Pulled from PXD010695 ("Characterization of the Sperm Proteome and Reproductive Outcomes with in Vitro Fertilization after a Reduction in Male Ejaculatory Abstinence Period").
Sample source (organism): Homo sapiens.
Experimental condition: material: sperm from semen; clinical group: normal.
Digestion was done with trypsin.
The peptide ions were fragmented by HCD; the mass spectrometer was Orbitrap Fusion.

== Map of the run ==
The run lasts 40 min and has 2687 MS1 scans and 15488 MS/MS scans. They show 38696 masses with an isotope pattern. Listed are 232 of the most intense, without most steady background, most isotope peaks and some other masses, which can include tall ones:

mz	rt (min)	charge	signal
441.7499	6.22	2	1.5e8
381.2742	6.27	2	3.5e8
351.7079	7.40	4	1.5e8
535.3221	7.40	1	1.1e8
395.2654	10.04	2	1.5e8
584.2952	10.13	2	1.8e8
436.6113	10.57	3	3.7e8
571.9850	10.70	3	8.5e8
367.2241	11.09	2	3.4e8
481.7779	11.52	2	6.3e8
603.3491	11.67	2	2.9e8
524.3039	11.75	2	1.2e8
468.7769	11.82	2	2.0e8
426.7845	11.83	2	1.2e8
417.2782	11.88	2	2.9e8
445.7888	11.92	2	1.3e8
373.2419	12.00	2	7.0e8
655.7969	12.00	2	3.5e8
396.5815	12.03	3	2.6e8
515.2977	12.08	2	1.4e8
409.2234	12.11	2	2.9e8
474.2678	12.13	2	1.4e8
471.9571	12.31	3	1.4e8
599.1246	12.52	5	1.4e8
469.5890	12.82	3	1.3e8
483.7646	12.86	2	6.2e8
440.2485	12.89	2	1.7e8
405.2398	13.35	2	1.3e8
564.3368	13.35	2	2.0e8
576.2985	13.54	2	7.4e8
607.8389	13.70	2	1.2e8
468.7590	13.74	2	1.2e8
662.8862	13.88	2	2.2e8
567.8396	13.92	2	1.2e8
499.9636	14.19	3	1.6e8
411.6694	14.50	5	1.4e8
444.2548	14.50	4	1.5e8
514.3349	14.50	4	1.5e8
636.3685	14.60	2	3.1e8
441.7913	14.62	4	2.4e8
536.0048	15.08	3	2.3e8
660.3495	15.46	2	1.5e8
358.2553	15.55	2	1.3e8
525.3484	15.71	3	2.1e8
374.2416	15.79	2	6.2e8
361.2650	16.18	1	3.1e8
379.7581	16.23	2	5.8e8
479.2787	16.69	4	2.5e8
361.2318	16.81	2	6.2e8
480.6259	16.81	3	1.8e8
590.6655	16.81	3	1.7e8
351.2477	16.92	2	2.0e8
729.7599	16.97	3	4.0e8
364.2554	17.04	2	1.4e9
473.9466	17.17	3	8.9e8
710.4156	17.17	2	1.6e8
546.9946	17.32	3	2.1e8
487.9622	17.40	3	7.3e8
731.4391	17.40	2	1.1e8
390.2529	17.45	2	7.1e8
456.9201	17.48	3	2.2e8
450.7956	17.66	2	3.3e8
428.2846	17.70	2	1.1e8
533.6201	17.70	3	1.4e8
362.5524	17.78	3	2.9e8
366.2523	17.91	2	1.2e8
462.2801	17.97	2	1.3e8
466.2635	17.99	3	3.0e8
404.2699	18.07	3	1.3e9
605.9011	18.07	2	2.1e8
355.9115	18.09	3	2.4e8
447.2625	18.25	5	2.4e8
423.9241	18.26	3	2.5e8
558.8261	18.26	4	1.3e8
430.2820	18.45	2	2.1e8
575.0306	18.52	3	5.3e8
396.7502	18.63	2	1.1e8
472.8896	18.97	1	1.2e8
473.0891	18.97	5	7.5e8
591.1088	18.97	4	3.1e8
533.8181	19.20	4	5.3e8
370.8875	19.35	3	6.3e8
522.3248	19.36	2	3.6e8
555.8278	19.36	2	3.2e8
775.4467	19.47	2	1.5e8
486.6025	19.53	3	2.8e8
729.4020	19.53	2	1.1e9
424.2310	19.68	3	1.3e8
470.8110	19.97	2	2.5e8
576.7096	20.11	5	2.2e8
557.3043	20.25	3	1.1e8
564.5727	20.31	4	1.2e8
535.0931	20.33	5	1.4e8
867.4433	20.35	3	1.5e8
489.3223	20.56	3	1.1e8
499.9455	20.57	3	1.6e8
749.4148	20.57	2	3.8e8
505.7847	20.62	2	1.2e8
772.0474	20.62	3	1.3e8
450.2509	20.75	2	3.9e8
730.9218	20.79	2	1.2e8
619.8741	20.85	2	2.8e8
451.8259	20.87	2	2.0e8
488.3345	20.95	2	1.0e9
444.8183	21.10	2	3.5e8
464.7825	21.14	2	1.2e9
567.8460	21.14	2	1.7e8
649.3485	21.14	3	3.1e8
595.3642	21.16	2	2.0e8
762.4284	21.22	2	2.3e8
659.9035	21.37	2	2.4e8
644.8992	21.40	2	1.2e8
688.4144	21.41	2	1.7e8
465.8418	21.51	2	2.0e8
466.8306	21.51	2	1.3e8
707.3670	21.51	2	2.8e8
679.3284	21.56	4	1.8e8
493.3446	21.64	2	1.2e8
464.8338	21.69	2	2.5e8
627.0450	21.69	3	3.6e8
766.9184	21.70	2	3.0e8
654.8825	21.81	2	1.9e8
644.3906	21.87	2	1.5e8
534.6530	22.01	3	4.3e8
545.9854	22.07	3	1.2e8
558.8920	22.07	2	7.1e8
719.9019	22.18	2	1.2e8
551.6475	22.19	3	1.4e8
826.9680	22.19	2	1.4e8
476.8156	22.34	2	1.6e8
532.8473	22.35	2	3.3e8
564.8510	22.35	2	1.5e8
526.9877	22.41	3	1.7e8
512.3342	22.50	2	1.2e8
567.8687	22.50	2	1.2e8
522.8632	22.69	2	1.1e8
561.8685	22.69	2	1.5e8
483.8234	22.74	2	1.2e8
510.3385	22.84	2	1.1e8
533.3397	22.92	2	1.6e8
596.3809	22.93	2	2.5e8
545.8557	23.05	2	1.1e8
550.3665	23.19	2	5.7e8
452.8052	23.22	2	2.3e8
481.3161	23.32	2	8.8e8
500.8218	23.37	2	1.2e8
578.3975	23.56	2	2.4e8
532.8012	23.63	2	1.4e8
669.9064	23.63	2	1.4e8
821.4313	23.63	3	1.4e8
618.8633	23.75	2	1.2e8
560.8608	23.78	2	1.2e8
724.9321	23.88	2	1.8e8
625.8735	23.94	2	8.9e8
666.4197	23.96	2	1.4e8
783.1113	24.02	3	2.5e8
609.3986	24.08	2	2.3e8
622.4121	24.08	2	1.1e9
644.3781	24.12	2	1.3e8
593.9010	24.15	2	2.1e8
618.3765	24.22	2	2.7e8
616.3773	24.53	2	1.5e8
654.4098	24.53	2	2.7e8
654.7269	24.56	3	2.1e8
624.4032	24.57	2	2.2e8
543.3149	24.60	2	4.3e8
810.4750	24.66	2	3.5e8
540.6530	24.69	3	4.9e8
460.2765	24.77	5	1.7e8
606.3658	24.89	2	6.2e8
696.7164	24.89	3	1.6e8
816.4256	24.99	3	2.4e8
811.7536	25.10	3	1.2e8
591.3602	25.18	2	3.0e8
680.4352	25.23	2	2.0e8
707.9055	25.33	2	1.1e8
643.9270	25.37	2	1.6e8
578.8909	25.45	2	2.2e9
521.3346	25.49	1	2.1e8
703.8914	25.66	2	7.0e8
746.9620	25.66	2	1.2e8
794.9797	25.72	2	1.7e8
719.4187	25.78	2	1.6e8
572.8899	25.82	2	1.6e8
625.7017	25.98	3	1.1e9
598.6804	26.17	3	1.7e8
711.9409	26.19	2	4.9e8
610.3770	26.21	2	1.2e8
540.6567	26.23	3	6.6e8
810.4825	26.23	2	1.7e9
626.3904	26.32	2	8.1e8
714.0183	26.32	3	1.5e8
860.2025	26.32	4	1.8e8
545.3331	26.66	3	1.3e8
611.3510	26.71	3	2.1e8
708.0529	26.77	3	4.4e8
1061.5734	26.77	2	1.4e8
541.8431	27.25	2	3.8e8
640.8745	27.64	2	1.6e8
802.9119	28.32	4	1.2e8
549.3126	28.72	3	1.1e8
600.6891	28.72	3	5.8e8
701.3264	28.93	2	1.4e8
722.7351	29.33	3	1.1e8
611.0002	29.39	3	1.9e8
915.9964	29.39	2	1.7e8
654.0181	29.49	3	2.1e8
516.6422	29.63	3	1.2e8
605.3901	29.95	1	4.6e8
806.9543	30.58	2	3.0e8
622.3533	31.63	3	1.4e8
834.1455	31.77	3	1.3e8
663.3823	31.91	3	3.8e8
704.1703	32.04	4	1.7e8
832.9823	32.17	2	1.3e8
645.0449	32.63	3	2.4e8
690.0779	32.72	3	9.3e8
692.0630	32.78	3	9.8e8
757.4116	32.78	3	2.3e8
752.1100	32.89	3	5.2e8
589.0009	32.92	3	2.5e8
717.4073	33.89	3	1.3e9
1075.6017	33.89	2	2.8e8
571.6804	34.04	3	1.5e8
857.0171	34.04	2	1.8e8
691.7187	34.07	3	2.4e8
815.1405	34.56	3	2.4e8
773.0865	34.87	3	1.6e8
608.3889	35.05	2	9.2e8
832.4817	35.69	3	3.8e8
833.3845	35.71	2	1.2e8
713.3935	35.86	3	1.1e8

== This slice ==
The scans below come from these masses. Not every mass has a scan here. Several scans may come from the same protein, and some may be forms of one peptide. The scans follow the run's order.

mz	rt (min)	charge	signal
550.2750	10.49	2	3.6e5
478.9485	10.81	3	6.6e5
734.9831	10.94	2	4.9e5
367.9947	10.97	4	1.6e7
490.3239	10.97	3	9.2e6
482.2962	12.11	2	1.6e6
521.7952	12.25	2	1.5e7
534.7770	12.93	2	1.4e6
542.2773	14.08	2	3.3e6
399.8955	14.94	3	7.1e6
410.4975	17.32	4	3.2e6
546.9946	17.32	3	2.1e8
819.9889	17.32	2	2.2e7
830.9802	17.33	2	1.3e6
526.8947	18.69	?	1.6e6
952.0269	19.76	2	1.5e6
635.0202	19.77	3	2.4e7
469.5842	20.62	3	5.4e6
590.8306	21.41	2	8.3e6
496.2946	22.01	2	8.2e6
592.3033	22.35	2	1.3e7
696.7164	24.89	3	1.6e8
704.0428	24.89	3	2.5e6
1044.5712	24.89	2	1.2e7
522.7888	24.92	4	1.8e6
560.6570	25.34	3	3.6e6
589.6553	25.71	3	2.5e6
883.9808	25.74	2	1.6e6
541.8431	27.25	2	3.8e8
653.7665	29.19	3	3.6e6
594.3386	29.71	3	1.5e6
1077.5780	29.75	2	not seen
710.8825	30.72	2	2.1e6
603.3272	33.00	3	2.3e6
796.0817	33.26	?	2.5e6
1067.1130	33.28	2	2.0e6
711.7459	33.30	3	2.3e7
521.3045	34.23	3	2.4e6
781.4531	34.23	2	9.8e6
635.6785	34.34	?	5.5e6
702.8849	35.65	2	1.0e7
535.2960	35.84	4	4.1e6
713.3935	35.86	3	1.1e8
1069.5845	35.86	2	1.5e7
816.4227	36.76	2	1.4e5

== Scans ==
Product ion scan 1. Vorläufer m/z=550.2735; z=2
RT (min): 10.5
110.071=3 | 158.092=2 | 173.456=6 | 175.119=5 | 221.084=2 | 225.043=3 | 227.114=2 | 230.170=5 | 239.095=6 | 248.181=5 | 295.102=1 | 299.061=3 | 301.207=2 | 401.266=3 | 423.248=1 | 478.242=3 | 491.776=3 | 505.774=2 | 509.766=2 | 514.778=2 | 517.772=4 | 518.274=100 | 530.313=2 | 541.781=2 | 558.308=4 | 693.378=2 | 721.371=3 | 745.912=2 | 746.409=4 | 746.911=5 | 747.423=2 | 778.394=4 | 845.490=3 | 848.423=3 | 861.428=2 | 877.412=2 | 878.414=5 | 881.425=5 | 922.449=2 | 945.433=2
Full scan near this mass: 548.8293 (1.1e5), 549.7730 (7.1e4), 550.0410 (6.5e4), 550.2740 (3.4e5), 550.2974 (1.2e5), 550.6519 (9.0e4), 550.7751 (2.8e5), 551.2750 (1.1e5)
Hits:
1. [TMT6plex]-AQEYGM[Oxidation]R: strong, 90%
From: Zinc finger MYND domain-containing protein 12 (ZMYND12, Q9H0C1)
Matched peaks: 175.119 y1; 301.207 b1; 558.308 b3; 721.371 b4; 778.394 b5; 158.092 y1-NH3; 478.242 y4-CH4SO; 861.428 b6-CH4SO; 530.313 a3; 693.378 a4; 518.274 parent-CH4SO++; 230.170 cleaved tag

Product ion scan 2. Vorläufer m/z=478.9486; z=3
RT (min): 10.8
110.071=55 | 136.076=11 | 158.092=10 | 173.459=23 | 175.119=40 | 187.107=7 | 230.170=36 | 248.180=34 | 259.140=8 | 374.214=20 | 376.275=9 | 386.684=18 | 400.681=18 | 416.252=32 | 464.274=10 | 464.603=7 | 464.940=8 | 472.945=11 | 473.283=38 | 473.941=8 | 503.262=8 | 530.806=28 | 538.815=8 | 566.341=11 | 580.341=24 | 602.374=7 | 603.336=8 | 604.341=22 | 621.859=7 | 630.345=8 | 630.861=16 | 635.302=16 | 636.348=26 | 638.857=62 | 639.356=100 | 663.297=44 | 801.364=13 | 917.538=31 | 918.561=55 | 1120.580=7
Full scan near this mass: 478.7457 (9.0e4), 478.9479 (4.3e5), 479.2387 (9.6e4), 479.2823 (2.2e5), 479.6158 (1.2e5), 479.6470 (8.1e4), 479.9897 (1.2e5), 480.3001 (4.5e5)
Hits:
1. [TMT6plex]-EK[TMT6plex]DTAGVTR: very strong, 99%
From: Protein phosphatase 1 regulatory subunit 12A (PPP1R12A, O14974)
Matched peaks: 175.119 y1; 604.341 y6; 538.815 y8++; 416.252 b3++; 530.806 b6++; 580.341 b7++; 630.861 b8++; 158.092 y1-NH3; 259.140 y2-NH3; 621.859 b8-H2O++; 472.945 parent-H2O+++; 230.170 cleaved tag

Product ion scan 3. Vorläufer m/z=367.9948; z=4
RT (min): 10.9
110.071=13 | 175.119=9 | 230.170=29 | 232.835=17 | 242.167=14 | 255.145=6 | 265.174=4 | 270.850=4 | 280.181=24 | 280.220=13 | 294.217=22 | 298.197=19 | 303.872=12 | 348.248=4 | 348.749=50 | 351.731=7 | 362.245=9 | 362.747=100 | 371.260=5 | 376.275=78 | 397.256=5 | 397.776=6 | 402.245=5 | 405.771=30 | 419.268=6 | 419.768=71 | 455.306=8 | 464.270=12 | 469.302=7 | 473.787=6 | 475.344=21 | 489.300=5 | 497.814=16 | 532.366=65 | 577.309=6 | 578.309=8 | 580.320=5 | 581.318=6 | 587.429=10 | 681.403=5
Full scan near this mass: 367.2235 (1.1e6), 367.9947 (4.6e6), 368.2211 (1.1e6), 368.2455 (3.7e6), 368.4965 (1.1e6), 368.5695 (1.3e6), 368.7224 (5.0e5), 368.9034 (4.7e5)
Hits:
1. [TMT6plex]-K[TMT6plex]HNVGVK[TMT6plex]: very strong, 99%
From: Isocitrate dehydrogenase [NADP] cytoplasmic (IDH1, O75874)
Matched peaks: 376.275 y1; 475.344 y2; 532.366 y3; 587.429 b1; 294.217 b1++; 362.747 b2++; 242.167 b2+++; 419.768 b3++; 280.181 b3+++; 469.302 b4++; 497.814 b5++; 489.300 b5-NH3++; 110.071 immonium H; 230.170 cleaved tag

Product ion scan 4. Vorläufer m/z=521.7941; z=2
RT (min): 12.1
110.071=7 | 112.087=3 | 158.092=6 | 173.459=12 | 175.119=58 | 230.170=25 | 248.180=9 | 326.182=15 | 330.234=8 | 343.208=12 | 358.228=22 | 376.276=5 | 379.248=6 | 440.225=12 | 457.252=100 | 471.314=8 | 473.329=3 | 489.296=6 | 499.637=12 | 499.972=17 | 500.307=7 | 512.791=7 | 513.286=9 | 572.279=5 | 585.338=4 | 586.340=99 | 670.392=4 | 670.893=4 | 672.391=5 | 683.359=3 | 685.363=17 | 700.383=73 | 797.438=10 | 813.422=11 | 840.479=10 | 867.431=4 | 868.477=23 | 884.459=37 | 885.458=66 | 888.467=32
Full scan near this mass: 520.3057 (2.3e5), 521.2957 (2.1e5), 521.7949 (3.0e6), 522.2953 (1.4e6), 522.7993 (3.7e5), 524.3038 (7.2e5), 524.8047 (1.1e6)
Hits:
1. [TMT6plex]-QLDNPAR: very strong, 99%
From: Ubiquitin carboxyl-terminal hydrolase 5 (USP5, P45974)
Matched peaks: 175.119 y1; 343.208 y3; 457.252 y4; 572.279 y5; 685.363 y6; 358.228 b1; 471.314 b2; 586.340 b3; 700.383 b4; 797.438 b5; 868.477 b6; 158.092 y1-NH3; 326.182 y3-NH3; 440.225 y4-NH3; 683.359 b4-NH3; 330.234 a1; 672.391 a4; 840.479 a6; 512.791 parent-H2O++; 513.286 parent-NH3++; 112.087 immonium R-NH3; 230.170 cleaved tag

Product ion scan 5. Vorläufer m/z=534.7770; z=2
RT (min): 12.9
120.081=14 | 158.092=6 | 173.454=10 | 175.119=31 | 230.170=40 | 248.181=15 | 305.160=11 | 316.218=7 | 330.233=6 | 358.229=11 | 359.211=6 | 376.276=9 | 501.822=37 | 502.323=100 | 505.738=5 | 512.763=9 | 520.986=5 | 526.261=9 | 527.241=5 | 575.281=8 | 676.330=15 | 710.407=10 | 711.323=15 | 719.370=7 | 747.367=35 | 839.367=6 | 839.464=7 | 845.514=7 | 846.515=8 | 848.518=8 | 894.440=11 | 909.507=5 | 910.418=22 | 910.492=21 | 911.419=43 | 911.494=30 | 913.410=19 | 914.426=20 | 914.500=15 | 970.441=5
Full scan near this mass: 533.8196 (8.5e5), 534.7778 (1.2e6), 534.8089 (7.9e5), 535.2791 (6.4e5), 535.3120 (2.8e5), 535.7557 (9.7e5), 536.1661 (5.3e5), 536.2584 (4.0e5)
Hits:
1. [TMT6plex]-QGC[Carbamidomethyl]TAFR: very strong, 99%
From: Dedicator of cytokinesis protein 9 (DOCK9, Q9BZ29)
Matched peaks: 175.119 y1; 711.323 y6; 358.229 b1; 575.281 b3; 676.330 b4; 747.367 b5; 894.440 b6; 158.092 y1-NH3; 305.160 y2-NH3; 330.233 a1; 719.370 a5; 526.261 parent-NH3++; 120.081 immonium F; 230.170 cleaved tag

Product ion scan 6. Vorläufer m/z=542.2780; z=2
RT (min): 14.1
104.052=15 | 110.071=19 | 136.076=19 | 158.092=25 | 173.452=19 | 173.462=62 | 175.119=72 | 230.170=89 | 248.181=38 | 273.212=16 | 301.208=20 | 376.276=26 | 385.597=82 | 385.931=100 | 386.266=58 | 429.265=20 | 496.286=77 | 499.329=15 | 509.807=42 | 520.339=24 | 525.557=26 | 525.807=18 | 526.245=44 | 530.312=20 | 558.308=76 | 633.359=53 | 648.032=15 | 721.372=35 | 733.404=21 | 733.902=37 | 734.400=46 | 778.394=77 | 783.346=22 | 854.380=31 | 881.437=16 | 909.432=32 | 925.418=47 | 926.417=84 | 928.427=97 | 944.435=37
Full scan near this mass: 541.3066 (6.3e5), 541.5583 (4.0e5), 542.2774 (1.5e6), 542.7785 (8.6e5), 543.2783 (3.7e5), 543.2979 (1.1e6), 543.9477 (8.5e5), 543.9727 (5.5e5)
Against scan 1, this peptide measures about 15.99 Da lighter. Shared peaks include that scan's b1, b3, b4, b5 and y1.
Hits:
1. [TMT6plex]-AQEYGMR: very strong, 99%
From: Zinc finger MYND domain-containing protein 12 (ZMYND12, Q9H0C1)
Matched peaks: 175.119 y1; 526.245 y4; 783.346 y6; 301.208 b1; 429.265 b2; 558.308 b3; 721.372 b4; 778.394 b5; 909.432 b6; 158.092 y1-NH3; 273.212 a1; 530.312 a3; 881.437 a6; 104.052 immonium M; 136.076 immonium Y; 230.170 cleaved tag

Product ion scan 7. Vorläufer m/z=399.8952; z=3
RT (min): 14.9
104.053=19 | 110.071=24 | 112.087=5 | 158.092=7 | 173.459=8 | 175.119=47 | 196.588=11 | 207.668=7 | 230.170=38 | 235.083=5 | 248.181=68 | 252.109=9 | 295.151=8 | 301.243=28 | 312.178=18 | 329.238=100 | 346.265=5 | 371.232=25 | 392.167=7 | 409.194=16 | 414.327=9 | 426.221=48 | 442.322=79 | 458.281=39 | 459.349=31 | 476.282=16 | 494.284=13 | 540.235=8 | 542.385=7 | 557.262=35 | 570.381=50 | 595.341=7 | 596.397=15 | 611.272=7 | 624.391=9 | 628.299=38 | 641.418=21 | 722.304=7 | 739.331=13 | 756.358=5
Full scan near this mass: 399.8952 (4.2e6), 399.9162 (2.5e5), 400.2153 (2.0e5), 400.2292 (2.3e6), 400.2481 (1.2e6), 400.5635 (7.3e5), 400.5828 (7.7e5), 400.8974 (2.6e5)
Hits:
1. [TMT6plex]-VIQAMNHR: very strong, 99%
From: DnaJ homolog subfamily C member 13 (DNAJC13, O75165)
Matched peaks: 175.119 y1; 312.178 y2; 426.221 y3; 557.262 y4; 628.299 y5; 756.358 y6; 329.238 b1; 442.322 b2; 570.381 b3; 641.418 b4; 158.092 y1-NH3; 295.151 y2-NH3; 409.194 y3-NH3; 540.235 y4-NH3; 611.272 y5-NH3; 739.331 y6-NH3; 624.391 b4-NH3; 301.243 a1; 414.327 a2; 542.385 a3; 252.109 int(NH); 104.053 immonium M; 110.071 immonium H; 112.087 immonium R-NH3; 230.170 cleaved tag

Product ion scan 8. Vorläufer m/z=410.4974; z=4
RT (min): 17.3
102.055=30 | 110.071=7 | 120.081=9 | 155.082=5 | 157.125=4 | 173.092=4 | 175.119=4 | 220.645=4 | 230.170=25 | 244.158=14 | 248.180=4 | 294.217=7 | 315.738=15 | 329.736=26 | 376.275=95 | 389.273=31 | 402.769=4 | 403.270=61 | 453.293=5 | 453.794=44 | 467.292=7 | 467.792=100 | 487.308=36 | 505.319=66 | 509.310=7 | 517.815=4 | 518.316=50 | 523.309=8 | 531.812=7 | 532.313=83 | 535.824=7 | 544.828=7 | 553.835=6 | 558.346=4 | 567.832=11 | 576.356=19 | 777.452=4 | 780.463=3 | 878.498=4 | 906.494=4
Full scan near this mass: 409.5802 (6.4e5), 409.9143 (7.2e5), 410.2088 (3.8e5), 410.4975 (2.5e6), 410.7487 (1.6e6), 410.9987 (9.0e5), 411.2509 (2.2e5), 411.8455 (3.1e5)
Hits:
1. [TMT6plex]-K[TMT6plex]AFEEAEK[TMT6plex]: very strong, 99%
From: Transitional endoplasmic reticulum ATPase (VCP, P55072)
Matched peaks: 376.275 y1; 505.319 y2; 576.356 y3; 294.217 b1++; 329.736 b2++; 403.270 b3++; 467.792 b4++; 532.313 b5++; 567.832 b6++; 487.308 y2-H2O; 244.158 y2-H2O++; 558.346 y3-H2O; 523.309 b5-H2O++; 102.055 immonium E; 120.081 immonium F; 230.170 cleaved tag

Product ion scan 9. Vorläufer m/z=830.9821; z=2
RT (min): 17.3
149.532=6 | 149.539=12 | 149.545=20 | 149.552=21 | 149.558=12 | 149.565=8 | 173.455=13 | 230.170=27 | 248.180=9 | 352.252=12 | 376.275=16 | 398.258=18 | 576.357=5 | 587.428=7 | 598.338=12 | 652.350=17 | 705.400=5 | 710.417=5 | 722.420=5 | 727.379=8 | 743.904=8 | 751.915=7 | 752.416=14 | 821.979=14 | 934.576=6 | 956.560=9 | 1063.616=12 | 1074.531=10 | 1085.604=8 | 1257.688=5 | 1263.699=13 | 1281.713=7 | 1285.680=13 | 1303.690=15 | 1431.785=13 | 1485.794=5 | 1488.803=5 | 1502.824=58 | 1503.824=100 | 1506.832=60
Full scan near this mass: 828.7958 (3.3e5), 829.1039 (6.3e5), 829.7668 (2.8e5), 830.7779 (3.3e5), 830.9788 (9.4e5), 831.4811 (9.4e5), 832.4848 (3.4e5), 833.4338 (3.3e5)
Hits:
1. [TMT6plex]-K[TMT6plex]AFEEAEK[TMT6plex] + a sodium ion in place of a proton (+21.982 Da) (site open): weak, 40%
From: Transitional endoplasmic reticulum ATPase (VCP, P55072), if the peptide is right
Matched peaks: 376.275 y1; 576.357 y3; 705.400 y4; 1074.531 y7; 587.428 b1; 956.560 b4; 1085.604 b5; 1285.680 b7; 1257.688 a7; 821.979 parent-H2O++; 230.170 cleaved tag

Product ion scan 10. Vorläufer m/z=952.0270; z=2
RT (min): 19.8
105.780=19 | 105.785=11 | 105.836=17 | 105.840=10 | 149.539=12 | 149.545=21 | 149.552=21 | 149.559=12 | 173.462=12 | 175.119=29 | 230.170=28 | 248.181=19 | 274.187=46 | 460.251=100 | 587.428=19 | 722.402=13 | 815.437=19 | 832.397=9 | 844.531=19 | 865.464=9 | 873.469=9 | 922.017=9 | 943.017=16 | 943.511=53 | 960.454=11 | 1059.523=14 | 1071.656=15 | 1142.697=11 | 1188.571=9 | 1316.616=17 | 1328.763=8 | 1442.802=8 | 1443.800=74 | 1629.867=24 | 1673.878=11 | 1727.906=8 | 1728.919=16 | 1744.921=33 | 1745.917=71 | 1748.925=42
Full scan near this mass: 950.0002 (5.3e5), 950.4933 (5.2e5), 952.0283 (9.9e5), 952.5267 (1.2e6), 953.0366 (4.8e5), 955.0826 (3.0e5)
Hits:
1. [TMT6plex]-K[TMT6plex]QEVQAWDGEVR: very strong, 99%
From: Ubiquitin carboxyl-terminal hydrolase 5 (USP5, P45974)
Matched peaks: 175.119 y1; 274.187 y2; 460.251 y4; 832.397 y7; 960.454 y8; 1059.523 y9; 1188.571 y10; 1316.616 y11; 587.428 b1; 844.531 b3; 1071.656 b5; 1142.697 b6; 1328.763 b7; 1443.800 b8; 722.402 b8++; 1629.867 b10; 815.437 b10++; 1728.919 b11; 943.017 parent-H2O++; 943.511 parent-NH3++; 230.170 cleaved tag

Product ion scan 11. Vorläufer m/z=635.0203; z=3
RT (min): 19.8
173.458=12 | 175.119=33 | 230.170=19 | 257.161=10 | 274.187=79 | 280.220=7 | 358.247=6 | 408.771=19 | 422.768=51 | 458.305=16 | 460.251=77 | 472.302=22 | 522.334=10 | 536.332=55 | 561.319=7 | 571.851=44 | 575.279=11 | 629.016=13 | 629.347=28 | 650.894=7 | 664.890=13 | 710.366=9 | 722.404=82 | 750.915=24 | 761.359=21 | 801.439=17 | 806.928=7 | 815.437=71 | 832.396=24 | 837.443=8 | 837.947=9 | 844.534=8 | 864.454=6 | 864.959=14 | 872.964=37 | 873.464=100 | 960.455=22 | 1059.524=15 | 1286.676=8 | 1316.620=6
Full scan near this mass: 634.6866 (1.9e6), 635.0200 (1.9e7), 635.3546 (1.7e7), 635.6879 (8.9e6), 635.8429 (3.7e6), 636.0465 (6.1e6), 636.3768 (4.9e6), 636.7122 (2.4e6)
The same neutral mass as scan 10, at another charge and at about the same time. Recurring here: that scan's b10++, y1, y2, y4, y7, y8, y9 and y11.
Hits:
1. [TMT6plex]-K[TMT6plex]QEVQAWDGEVR: very strong, 99%
From: Ubiquitin carboxyl-terminal hydrolase 5 (USP5, P45974)
Matched peaks: 175.119 y1; 274.187 y2; 460.251 y4; 575.279 y5; 761.359 y6; 832.396 y7; 960.455 y8; 1059.524 y9; 1316.620 y11; 358.247 b2++; 844.534 b3; 422.768 b3++; 472.302 b4++; 536.332 b5++; 571.851 b6++; 664.890 b7++; 722.404 b8++; 750.915 b9++; 815.437 b10++; 257.161 y2-NH3; 806.928 b10-NH3++; 629.016 parent-H2O+++; 629.347 parent-NH3+++; 230.170 cleaved tag

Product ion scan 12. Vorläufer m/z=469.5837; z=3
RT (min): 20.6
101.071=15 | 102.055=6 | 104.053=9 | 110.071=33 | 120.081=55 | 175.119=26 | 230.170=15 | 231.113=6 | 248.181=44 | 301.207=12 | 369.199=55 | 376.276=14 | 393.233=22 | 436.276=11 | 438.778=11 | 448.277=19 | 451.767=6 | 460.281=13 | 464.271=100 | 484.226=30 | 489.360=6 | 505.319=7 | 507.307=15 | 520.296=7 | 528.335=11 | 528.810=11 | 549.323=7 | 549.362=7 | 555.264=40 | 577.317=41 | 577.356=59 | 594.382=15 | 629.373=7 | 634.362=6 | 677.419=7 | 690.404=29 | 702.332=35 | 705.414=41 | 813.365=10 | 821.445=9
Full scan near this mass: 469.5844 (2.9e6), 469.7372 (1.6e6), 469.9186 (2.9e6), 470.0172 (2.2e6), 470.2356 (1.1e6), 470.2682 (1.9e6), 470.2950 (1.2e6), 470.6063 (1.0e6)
Hits:
1. [TMT6plex]-YALQFADGHR: very strong, 99%
From: Engulfment and cell motility protein 3 (ELMO3, Q96BJ8)
Matched peaks: 175.119 y1; 369.199 y3; 484.226 y4; 555.264 y5; 702.332 y6; 393.233 b1; 464.271 b2; 577.356 b3; 705.414 b4; 813.365 y7-NH3; 436.276 a2; 549.362 a3; 677.419 a4; 101.071 immonium Q; 110.071 immonium H; 120.081 immonium F; 230.170 cleaved tag

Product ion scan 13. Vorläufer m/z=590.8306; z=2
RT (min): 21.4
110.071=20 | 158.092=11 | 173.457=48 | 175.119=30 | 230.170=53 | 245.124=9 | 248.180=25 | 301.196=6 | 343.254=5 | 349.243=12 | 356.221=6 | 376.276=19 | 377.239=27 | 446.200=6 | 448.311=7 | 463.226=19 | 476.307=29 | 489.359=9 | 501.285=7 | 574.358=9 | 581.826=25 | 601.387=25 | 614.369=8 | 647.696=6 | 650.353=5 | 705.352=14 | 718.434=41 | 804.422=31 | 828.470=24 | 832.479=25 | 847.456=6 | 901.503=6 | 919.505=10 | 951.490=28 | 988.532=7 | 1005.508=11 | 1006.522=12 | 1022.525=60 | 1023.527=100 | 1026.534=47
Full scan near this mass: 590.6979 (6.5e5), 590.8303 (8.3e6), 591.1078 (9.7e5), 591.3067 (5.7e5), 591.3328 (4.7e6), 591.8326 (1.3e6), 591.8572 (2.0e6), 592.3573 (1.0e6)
Hits:
1. [TMT6plex]-FVLENSSR: very strong, 99%
From: Engulfment and cell motility protein 3 (ELMO3, Q96BJ8)
Matched peaks: 175.119 y1; 463.226 y4; 705.352 y6; 804.422 y7; 377.239 b1; 476.307 b2; 718.434 b4; 832.479 b5; 919.505 b6; 158.092 y1-NH3; 245.124 y2-NH3; 446.200 y4-NH3; 901.503 b6-H2O; 988.532 b7-H2O; 349.243 a1; 448.311 a2; 581.826 parent-H2O++; 230.170 cleaved tag

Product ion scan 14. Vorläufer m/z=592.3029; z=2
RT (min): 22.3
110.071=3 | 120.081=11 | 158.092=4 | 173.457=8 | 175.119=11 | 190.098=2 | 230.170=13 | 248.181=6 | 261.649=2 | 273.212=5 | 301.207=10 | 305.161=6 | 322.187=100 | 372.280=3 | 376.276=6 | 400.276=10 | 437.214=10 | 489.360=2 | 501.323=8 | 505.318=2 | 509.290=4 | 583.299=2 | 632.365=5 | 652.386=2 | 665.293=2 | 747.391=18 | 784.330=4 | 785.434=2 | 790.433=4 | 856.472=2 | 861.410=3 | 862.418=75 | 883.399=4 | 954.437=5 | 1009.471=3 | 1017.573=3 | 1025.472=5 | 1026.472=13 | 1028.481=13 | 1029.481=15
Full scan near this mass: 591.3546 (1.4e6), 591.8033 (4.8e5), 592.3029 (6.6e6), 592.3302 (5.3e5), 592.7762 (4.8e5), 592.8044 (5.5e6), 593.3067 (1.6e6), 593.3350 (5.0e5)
Hits:
1. [TMT6plex]-AVTMDDFR: very strong, 99%
From: Transitional endoplasmic reticulum ATPase (VCP, P55072)
Matched peaks: 175.119 y1; 322.187 y2; 437.214 y3; 784.330 y6; 883.399 y7; 301.207 b1; 400.276 b2; 501.323 b3; 632.365 b4; 747.391 b5; 862.418 b6; 158.092 y1-NH3; 305.161 y2-NH3; 273.212 a1; 372.280 a2; 583.299 parent-H2O++; 120.081 immonium F; 230.170 cleaved tag

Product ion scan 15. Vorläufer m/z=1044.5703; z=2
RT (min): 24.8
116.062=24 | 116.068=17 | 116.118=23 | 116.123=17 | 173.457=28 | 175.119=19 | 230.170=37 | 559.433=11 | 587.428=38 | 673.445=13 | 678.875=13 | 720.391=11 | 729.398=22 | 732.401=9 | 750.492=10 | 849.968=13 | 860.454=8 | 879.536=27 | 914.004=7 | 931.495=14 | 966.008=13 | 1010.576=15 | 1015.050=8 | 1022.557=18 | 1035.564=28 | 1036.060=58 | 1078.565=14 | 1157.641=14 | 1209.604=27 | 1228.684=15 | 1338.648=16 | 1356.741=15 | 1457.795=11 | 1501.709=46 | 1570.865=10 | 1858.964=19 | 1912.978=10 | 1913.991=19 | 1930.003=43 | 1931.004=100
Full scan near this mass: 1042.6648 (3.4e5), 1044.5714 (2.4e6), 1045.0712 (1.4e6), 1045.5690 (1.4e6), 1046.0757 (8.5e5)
Hits:
1. [TMT6plex]-K[TMT6plex]YEMFAQTLQQSR: very strong, 99%
From: Transitional endoplasmic reticulum ATPase (VCP, P55072)
Matched peaks: 175.119 y1; 732.401 y6; 860.454 y7; 931.495 y8; 1078.565 y9; 1209.604 y10; 1338.648 y11; 1501.709 y12; 587.428 b1; 750.492 b2; 879.536 b3; 1010.576 b4; 1157.641 b5; 1228.684 b6; 1356.741 b7; 678.875 b7++; 1457.795 b8; 729.398 b8++; 1570.865 b9; 849.968 b10++; 914.004 b11++; 720.391 b8-H2O++; 559.433 a1; 1035.564 parent-H2O++; 1036.060 parent-NH3++; 230.170 cleaved tag

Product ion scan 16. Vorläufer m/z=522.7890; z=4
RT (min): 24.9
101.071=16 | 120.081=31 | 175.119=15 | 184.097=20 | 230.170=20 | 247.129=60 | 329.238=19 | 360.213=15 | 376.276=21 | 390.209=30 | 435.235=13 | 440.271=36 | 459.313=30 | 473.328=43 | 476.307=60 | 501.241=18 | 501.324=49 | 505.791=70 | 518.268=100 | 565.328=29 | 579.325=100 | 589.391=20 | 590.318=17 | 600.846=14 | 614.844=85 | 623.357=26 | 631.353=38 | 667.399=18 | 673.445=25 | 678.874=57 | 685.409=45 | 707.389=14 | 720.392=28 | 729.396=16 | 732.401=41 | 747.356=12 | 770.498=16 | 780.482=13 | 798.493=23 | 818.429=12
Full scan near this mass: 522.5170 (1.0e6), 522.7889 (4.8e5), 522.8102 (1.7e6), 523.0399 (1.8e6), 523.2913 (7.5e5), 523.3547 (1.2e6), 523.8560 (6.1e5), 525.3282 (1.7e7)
Same neutral mass as scan 15, at another charge and at about the same time. Recurring here: that scan's b7++, b8++, y1 and y6.
Hits:
1. [TMT6plex]-K[TMT6plex]YEMFAQTLQQSR: very strong, 99%
From: Transitional endoplasmic reticulum ATPase (VCP, P55072)
Matched peaks: 175.119 y1; 390.209 y3; 518.268 y4; 631.353 y5; 732.401 y6; 440.271 b3++; 505.791 b4++; 579.325 b5++; 614.844 b6++; 678.874 b7++; 729.396 b8++; 501.241 y4-NH3; 720.392 b8-H2O++; 101.071 immonium Q; 120.081 immonium F; 230.170 cleaved tag

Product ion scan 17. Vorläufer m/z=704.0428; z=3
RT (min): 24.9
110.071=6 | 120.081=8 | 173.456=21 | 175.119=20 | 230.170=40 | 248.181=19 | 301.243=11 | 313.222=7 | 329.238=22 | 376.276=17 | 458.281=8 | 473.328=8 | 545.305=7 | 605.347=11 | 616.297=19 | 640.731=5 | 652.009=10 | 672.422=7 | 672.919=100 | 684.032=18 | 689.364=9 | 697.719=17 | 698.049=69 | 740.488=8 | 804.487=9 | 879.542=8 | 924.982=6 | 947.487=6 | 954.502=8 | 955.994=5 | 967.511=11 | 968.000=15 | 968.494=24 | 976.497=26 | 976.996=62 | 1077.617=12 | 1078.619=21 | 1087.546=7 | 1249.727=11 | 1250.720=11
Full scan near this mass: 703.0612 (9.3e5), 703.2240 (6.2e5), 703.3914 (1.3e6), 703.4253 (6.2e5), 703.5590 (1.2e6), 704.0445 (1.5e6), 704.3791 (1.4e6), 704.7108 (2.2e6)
Hits: none found

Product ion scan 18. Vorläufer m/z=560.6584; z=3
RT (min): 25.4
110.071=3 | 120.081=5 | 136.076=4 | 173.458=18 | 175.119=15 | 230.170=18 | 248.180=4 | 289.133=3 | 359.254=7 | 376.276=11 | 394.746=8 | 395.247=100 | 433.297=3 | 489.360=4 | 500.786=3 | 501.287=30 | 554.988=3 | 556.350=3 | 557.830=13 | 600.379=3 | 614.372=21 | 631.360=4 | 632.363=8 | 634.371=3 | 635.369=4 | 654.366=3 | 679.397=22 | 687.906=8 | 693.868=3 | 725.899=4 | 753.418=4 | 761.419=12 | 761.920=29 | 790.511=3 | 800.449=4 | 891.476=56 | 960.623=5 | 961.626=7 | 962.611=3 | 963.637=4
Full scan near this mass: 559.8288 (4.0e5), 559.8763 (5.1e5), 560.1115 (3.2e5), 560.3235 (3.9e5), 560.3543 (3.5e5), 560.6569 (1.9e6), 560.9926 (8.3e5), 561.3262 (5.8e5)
Hits:
1. [TMT6plex]-SK[TMT6plex]DPDILFMR: very strong, 99%
From: Ras GTPase-activating protein 1 (RASA1, P20936)
Matched peaks: 175.119 y1; 679.397 y5; 891.476 y7; 395.247 b3++; 501.287 b5++; 557.830 b6++; 614.372 b7++; 687.906 b8++; 289.133 y2-NH3; 120.081 immonium F; 230.170 cleaved tag

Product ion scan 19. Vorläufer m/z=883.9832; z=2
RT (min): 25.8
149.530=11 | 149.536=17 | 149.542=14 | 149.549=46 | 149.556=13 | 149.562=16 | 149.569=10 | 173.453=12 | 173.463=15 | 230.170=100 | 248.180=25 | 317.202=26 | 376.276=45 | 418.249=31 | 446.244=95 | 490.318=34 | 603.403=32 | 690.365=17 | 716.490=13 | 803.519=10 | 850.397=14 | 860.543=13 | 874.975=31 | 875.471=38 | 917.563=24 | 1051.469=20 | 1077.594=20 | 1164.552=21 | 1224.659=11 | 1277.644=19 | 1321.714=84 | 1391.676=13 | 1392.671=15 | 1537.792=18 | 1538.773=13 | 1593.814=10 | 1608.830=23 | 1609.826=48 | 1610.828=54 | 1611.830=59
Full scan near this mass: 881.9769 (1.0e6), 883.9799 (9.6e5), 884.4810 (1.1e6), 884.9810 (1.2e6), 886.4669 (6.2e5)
Hits:
1. [TMT6plex]-SEPFC[Carbamidomethyl]GGSILNK[TMT6plex]: very strong, 99%
From: Serine protease 55 (PRSS55, Q6UWB4)
Matched peaks: 376.276 y1; 490.318 y2; 603.403 y3; 716.490 y4; 803.519 y5; 860.543 y6; 917.563 y7; 1077.594 y8; 1224.659 y9; 1321.714 y10; 317.202 b1; 446.244 b2; 690.365 b4; 850.397 b5; 1051.469 b8; 1164.552 b9; 1277.644 b10; 1391.676 b11; 418.249 a2; 874.975 parent-H2O++; 875.471 parent-NH3++; 230.170 cleaved tag; 1392.671 b11 M+1

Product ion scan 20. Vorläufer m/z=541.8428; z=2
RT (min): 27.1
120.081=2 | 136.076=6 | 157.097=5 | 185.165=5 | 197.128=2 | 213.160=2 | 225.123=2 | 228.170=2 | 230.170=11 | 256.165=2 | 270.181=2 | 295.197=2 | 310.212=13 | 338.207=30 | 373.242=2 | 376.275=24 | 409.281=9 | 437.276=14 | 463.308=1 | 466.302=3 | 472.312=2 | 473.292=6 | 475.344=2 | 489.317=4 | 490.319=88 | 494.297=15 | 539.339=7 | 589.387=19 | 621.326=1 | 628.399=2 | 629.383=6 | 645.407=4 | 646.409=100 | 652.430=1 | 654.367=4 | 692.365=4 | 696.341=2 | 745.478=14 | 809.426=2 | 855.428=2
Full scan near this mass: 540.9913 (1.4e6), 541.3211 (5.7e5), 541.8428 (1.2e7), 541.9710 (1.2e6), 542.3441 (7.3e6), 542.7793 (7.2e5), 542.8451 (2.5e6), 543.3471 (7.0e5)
Hits: unidentified

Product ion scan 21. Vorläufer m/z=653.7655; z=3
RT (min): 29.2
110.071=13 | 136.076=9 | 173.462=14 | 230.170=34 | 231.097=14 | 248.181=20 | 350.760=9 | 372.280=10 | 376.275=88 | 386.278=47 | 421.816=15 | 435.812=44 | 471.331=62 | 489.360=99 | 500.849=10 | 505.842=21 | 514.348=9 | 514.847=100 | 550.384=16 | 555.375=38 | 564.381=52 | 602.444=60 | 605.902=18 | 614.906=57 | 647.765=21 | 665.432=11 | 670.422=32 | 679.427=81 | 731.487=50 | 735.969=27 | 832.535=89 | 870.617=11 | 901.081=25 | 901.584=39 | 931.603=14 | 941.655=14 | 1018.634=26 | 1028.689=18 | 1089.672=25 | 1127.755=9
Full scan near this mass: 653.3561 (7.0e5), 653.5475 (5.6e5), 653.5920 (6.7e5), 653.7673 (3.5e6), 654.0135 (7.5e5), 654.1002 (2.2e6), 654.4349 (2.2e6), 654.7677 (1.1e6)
Hits:
1. [TMT6plex]-K[TMT6plex]LAVASVTEILK[TMT6plex]: very strong, 99%
From: DnaJ homolog subfamily C member 13 (DNAJC13, O75165)
Matched peaks: 376.275 y1; 489.360 y2; 602.444 y3; 731.487 y4; 832.535 y5; 931.603 y6; 1018.634 y7; 1089.672 y8; 350.760 b2++; 386.278 b3++; 870.617 b4; 435.812 b4++; 941.655 b5; 471.331 b5++; 1028.689 b6; 514.847 b6++; 1127.755 b7; 564.381 b7++; 614.906 b8++; 679.427 b9++; 735.969 b10++; 505.842 b6-H2O++; 555.375 b7-H2O++; 605.902 b8-H2O++; 670.422 b9-H2O++; 647.765 parent-H2O+++; 231.097 int(TE); 230.170 cleaved tag

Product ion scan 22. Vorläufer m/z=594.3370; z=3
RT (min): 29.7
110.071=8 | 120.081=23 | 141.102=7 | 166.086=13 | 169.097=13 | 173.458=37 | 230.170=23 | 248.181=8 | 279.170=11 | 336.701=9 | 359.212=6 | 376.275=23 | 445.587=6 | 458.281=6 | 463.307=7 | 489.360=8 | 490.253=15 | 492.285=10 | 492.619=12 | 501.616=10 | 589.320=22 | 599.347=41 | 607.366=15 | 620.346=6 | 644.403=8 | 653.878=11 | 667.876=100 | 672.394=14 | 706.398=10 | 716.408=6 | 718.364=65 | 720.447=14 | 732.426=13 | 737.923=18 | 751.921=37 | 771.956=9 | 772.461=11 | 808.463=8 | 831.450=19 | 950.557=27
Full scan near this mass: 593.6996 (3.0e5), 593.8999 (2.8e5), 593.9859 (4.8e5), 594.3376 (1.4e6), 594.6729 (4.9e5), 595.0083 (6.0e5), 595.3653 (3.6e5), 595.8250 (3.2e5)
Hits:
1. [TMT6plex]-EMVELPLRHPALF: very strong, 99%
From: Transitional endoplasmic reticulum ATPase (VCP, P55072)
Matched peaks: 166.086 y1; 279.170 y2; 950.557 y8; 359.212 b1; 490.253 b2; 589.320 b3; 718.364 b4; 831.450 b5; 599.347 b8++; 667.876 b9++; 716.408 b10++; 751.921 b11++; 808.463 b12++; 141.102 int(PA-CO); 169.097 int(PA); 672.394 int(PLRHPA); 110.071 immonium H; 120.081 immonium F; 230.170 cleaved tag

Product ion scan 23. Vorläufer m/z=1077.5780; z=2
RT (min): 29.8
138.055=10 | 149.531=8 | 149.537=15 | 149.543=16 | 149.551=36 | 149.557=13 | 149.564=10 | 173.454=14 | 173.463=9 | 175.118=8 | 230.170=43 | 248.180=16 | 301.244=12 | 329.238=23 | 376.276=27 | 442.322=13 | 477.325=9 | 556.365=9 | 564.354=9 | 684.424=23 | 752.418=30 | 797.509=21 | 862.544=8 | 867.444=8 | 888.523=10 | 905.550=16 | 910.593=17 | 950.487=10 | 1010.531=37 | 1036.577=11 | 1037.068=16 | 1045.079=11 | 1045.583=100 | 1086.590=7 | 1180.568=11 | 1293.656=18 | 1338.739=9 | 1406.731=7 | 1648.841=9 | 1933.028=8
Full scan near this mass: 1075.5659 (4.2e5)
Hits:
1. [TMT6plex]-VINQILTEM[Oxidation]DGMSTK[TMT6plex]: very strong, 99%
From: Transitional endoplasmic reticulum ATPase (VCP, P55072)
Matched peaks: 376.276 y1; 477.325 y2; 564.354 y3; 752.418 y5; 867.444 y6; 329.238 b1; 442.322 b2; 556.365 b3; 684.424 b4; 797.509 b5; 910.593 b6; 950.487 y7-CH4SO; 1180.568 y9-CH4SO; 1293.656 y10-CH4SO; 1406.731 y11-CH4SO; 1648.841 y13-CH4SO; 1338.739 b10-CH4SO; 301.244 a1; 1045.583 parent-CH4SO++; 230.170 cleaved tag

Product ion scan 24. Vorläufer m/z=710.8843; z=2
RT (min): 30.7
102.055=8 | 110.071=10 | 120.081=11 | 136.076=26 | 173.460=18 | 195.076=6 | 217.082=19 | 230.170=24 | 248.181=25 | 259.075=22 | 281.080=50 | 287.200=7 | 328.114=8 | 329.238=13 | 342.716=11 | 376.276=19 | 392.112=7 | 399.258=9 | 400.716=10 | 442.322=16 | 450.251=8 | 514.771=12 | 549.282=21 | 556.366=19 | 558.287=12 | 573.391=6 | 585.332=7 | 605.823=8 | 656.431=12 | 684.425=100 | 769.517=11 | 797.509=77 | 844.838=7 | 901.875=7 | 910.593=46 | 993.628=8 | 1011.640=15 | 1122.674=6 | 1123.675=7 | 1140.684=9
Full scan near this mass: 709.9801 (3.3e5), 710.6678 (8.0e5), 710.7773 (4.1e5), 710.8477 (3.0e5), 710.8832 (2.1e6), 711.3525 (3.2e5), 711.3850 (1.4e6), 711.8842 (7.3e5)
Compared with scan 23, the neutral mass is about 733.39 Da lighter. The peaks in common include that scan's b1, b2, b3, b4, b5 and b6.
Hits:
1. [TMT6plex]-VINQILTEM[Oxidation]D: very strong, 99%
From: Transitional endoplasmic reticulum ATPase (VCP, P55072)
Matched peaks: 281.080 y2; 329.238 b1; 442.322 b2; 556.366 b3; 684.425 b4; 797.509 b5; 910.593 b6; 1011.640 b7; 1140.684 b8; 217.082 y2-CH4SO; 392.112 y3-H2O; 993.628 b7-H2O; 1122.674 b8-H2O; 656.431 a4; 769.517 a5; 102.055 immonium E; 230.170 cleaved tag; 1123.675 b8-H2O M+1

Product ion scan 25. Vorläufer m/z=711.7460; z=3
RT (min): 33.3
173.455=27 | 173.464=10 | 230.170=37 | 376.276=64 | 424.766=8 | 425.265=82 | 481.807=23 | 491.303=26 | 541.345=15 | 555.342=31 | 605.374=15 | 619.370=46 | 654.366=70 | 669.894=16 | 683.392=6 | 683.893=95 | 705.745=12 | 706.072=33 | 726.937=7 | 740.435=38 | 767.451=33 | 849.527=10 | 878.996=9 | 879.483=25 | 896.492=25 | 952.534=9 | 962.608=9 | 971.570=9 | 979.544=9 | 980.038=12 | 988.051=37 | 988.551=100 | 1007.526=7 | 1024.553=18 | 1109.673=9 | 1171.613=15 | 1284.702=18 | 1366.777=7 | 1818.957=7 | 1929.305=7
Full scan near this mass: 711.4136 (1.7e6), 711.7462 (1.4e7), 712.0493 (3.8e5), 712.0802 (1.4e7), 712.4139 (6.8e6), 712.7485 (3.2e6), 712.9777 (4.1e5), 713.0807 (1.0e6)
Hits:
1. [TMT6plex]-FK[TMT6plex]DIFQEIYDK[TMT6plex]: very strong, 99%
From: Isocitrate dehydrogenase [NADP] cytoplasmic (IDH1, O75874)
Matched peaks: 376.276 y1; 491.303 y2; 654.366 y3; 767.451 y4; 896.492 y5; 1024.553 y6; 1171.613 y7; 1284.702 y8; 878.996 y10++; 849.527 b3; 425.265 b3++; 962.608 b4; 481.807 b4++; 1109.673 b5; 555.342 b5++; 619.370 b6++; 1366.777 b7; 683.893 b7++; 740.435 b8++; 879.483 b10++; 1007.526 y6-NH3; 705.745 parent-H2O+++; 706.072 parent-NH3+++; 230.170 cleaved tag

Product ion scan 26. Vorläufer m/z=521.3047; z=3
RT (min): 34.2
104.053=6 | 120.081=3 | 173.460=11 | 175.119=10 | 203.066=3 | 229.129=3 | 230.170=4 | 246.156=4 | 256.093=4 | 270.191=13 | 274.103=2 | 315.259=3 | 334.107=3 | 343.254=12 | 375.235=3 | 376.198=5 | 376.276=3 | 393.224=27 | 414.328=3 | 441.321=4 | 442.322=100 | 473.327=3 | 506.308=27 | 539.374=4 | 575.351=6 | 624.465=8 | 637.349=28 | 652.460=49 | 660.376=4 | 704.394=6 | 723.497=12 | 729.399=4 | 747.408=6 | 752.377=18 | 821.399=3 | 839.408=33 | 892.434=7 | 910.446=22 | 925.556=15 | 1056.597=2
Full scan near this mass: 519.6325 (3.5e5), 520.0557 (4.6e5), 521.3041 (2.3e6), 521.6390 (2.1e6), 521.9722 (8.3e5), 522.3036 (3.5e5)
Hits:
1. [TMT6plex]-LVPLASDMIFAR: very strong, 99%
From: Engulfment and cell motility protein 3 (ELMO3, Q96BJ8)
Matched peaks: 175.119 y1; 246.156 y2; 393.224 y3; 506.308 y4; 637.349 y5; 752.377 y6; 839.408 y7; 910.446 y8; 343.254 b1; 442.322 b2; 539.374 b3; 652.460 b4; 723.497 b5; 925.556 b7; 1056.597 b8; 229.129 y2-NH3; 376.198 y3-NH3; 821.399 y7-H2O; 892.434 y8-H2O; 315.259 a1; 414.328 a2; 624.465 a4; 203.066 int(SD); 256.093 int(ASD-H2O); 274.103 int(ASD); 334.107 int(SDM); 104.053 immonium M; 120.081 immonium F; 230.170 cleaved tag

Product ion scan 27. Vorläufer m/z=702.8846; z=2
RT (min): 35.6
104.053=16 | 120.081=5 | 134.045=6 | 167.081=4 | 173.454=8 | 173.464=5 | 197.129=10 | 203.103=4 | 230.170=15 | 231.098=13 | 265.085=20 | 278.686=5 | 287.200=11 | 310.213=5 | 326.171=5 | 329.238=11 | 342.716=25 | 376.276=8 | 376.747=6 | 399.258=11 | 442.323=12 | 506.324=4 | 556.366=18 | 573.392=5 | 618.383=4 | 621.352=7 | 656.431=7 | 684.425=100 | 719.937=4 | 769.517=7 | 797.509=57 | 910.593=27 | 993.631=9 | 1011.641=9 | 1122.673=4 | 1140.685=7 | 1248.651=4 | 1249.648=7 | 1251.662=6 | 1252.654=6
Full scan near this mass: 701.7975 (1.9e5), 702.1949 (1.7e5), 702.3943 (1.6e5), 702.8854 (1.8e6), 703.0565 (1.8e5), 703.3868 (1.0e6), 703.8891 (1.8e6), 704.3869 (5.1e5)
Against scan 24, this peptide measures about 16.00 Da lighter. The peaks in common include that scan's b1, b2, b3, b4, b5, b6, b7 and b8. Shifted by that mass: that scan's y2 to 265.085.
Hits:
1. [TMT6plex]-VINQILTEMD: very strong, 99%
From: Transitional endoplasmic reticulum ATPase (VCP, P55072)
Matched peaks: 134.045 y1; 265.085 y2; 329.238 b1; 442.323 b2; 556.366 b3; 684.425 b4; 797.509 b5; 910.593 b6; 1011.641 b7; 1140.685 b8; 993.631 b7-H2O; 1122.673 b8-H2O; 656.431 a4; 769.517 a5; 203.103 int(TE-CO); 231.098 int(TE); 104.053 immonium M; 230.170 cleaved tag

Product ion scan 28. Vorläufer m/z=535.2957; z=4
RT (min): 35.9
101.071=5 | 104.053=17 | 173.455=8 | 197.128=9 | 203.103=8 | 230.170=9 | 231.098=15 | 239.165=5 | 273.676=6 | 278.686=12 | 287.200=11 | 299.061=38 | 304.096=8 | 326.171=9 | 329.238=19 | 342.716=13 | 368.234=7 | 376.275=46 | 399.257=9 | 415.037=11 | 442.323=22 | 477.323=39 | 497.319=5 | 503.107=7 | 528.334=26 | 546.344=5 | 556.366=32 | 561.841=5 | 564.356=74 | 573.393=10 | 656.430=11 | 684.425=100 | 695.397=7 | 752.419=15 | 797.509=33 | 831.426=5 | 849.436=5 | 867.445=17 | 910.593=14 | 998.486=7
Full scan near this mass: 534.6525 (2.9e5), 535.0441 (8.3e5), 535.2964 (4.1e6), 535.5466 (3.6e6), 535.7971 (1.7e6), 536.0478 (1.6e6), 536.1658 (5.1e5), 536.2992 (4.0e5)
Compared with scan 23, the neutral mass is about 15.99 Da lighter. Shared peaks include scan 23's b4, b5, b6, y1, y2, y3, y5 and y6.
Hits:
1. [TMT6plex]-VINQILTEMDGMSTK[TMT6plex]: very strong, 99%
From: Transitional endoplasmic reticulum ATPase (VCP, P55072)
Matched peaks: 376.275 y1; 477.323 y2; 239.165 y2++; 564.356 y3; 695.397 y4; 752.419 y5; 867.445 y6; 998.486 y7; 329.238 b1; 442.323 b2; 556.366 b3; 684.425 b4; 797.509 b5; 910.593 b6; 546.344 y3-H2O; 273.676 y3-H2O++; 849.436 y6-H2O; 656.430 a4; 203.103 int(TE-CO); 231.098 int(TE); 304.096 int(MDG); 101.071 immonium Q; 104.053 immonium M; 230.170 cleaved tag

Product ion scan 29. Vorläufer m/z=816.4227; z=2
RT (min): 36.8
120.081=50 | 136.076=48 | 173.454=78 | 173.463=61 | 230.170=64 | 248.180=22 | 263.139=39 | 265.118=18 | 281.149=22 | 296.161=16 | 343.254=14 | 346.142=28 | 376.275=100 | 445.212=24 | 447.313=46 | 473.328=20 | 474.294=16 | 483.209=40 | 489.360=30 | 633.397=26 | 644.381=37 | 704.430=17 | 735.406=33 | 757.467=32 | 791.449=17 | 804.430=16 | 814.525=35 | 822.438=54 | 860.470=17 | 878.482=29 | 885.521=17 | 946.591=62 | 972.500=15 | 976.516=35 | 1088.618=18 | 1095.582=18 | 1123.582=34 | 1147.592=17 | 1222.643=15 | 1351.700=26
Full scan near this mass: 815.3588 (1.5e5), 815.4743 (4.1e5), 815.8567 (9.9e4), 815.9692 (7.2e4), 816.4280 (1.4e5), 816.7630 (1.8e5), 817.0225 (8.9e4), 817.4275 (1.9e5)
Hits:
1. [TMT6plex]-LMFNSPGFVEYV: very strong, 99%
From: 26S proteasome non-ATPase regulatory subunit 5 (PSMD5, Q16401)
Matched peaks: 281.149 y2; 343.254 b1; 474.294 b2; 735.406 b4; 822.438 b5; 976.516 b7; 1123.582 b8; 1222.643 b9; 1351.700 b10; 263.139 y2-H2O; 804.430 b5-H2O; 1095.582 a8; 120.081 immonium F; 136.076 immonium Y; 230.170 cleaved tag

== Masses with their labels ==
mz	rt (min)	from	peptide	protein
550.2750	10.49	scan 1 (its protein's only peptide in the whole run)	[TMT6plex]-AQEYGM[Oxidation]R	ZMYND12 (rests on one peptide)
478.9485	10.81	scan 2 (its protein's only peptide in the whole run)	[TMT6plex]-EK[TMT6plex]DTAGVTR	PPP1R12A (rests on one peptide)
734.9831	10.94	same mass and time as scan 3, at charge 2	[TMT6plex]-K[TMT6plex]HNVGVK[TMT6plex]	IDH1
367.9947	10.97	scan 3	[TMT6plex]-K[TMT6plex]HNVGVK[TMT6plex]	IDH1
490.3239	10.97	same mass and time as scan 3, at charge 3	[TMT6plex]-K[TMT6plex]HNVGVK[TMT6plex]	IDH1
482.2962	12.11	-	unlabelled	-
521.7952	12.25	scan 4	[TMT6plex]-QLDNPAR	USP5
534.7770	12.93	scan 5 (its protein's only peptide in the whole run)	[TMT6plex]-QGC[Carbamidomethyl]TAFR	DOCK9 (rests on one peptide)
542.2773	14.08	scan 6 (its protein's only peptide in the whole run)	[TMT6plex]-AQEYGMR	ZMYND12 (rests on one peptide)
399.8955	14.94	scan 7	[TMT6plex]-VIQAMNHR	DNAJC13
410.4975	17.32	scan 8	[TMT6plex]-K[TMT6plex]AFEEAEK[TMT6plex]	VCP
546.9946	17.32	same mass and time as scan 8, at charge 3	[TMT6plex]-K[TMT6plex]AFEEAEK[TMT6plex]	VCP
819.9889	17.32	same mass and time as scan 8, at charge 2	[TMT6plex]-K[TMT6plex]AFEEAEK[TMT6plex]	VCP
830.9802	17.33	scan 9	[TMT6plex]-K[TMT6plex]AFEEAEK[TMT6plex], carrying a sodium ion in place of a proton (+21.982 Da) at an undetermined site (only a guess)	VCP, if the peptide is right
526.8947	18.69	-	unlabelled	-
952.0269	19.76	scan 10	[TMT6plex]-K[TMT6plex]QEVQAWDGEVR	USP5
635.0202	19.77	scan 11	[TMT6plex]-K[TMT6plex]QEVQAWDGEVR	USP5
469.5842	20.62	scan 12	[TMT6plex]-YALQFADGHR	ELMO3
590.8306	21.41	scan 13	[TMT6plex]-FVLENSSR	ELMO3
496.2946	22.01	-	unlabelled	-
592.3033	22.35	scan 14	[TMT6plex]-AVTMDDFR	VCP
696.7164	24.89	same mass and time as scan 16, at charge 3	[TMT6plex]-K[TMT6plex]YEMFAQTLQQSR	VCP
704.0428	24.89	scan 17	unlabelled	-
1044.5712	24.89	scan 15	[TMT6plex]-K[TMT6plex]YEMFAQTLQQSR	VCP
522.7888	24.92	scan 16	[TMT6plex]-K[TMT6plex]YEMFAQTLQQSR	VCP
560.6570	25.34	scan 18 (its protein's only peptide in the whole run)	[TMT6plex]-SK[TMT6plex]DPDILFMR	RASA1 (rests on one peptide)
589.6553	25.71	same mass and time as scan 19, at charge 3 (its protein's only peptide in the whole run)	[TMT6plex]-SEPFC[Carbamidomethyl]GGSILNK[TMT6plex]	PRSS55 (rests on one peptide)
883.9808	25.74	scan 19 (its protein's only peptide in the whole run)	[TMT6plex]-SEPFC[Carbamidomethyl]GGSILNK[TMT6plex]	PRSS55 (rests on one peptide)
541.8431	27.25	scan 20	unlabelled	-
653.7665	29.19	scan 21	[TMT6plex]-K[TMT6plex]LAVASVTEILK[TMT6plex]	DNAJC13
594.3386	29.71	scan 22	[TMT6plex]-EMVELPLRHPALF	VCP
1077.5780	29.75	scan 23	[TMT6plex]-VINQILTEM[Oxidation]DGMSTK[TMT6plex]	VCP
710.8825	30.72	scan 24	[TMT6plex]-VINQILTEM[Oxidation]D	VCP
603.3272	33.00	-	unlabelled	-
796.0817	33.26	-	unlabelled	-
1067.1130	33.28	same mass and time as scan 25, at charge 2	[TMT6plex]-FK[TMT6plex]DIFQEIYDK[TMT6plex]	IDH1
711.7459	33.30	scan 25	[TMT6plex]-FK[TMT6plex]DIFQEIYDK[TMT6plex]	IDH1
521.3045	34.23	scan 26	[TMT6plex]-LVPLASDMIFAR	ELMO3
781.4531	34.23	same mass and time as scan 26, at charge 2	[TMT6plex]-LVPLASDMIFAR	ELMO3
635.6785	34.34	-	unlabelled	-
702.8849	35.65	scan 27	[TMT6plex]-VINQILTEMD	VCP
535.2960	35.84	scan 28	[TMT6plex]-VINQILTEMDGMSTK[TMT6plex]	VCP
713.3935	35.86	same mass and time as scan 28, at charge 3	[TMT6plex]-VINQILTEMDGMSTK[TMT6plex]	VCP
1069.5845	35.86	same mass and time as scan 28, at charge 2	[TMT6plex]-VINQILTEMDGMSTK[TMT6plex]	VCP
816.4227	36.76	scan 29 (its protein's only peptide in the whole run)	[TMT6plex]-LMFNSPGFVEYV	PSMD5 (rests on one peptide)

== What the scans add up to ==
- Scans 3 and 25: 2 peptides of Isocitrate dehydrogenase [NADP] cytoplasmic (IDH1, O75874). These scans cover residues 66-72 and 223-233 of its 414 residues.
- Scans 4, 10 and 11: 2 peptides of Ubiquitin carboxyl-terminal hydrolase 5 (USP5, P45974). These scans cover residues 163-174 and 185-191 of its 858 residues.
- Scans 7 and 21: 2 peptides of DnaJ homolog subfamily C member 13 (DNAJC13, O75165). These scans cover residues 1620-1631 and 2054-2061 of its 2243 residues.
- Scans 8, 14, 15, 16, 22, 23, 24, 27 and 28: 6 peptides of Transitional endoplasmic reticulum ATPase (VCP, P55072). These scans cover residues 218-230, 288-295, 446-453, 600-614 and 754-766 of its 806 residues. Scan 9 may belong here too.
- Scans 12, 13 and 26: 3 peptides of Engulfment and cell motility protein 3 (ELMO3, Q96BJ8). These scans cover residues 49-58, 107-118 and 385-392 of its 720 residues.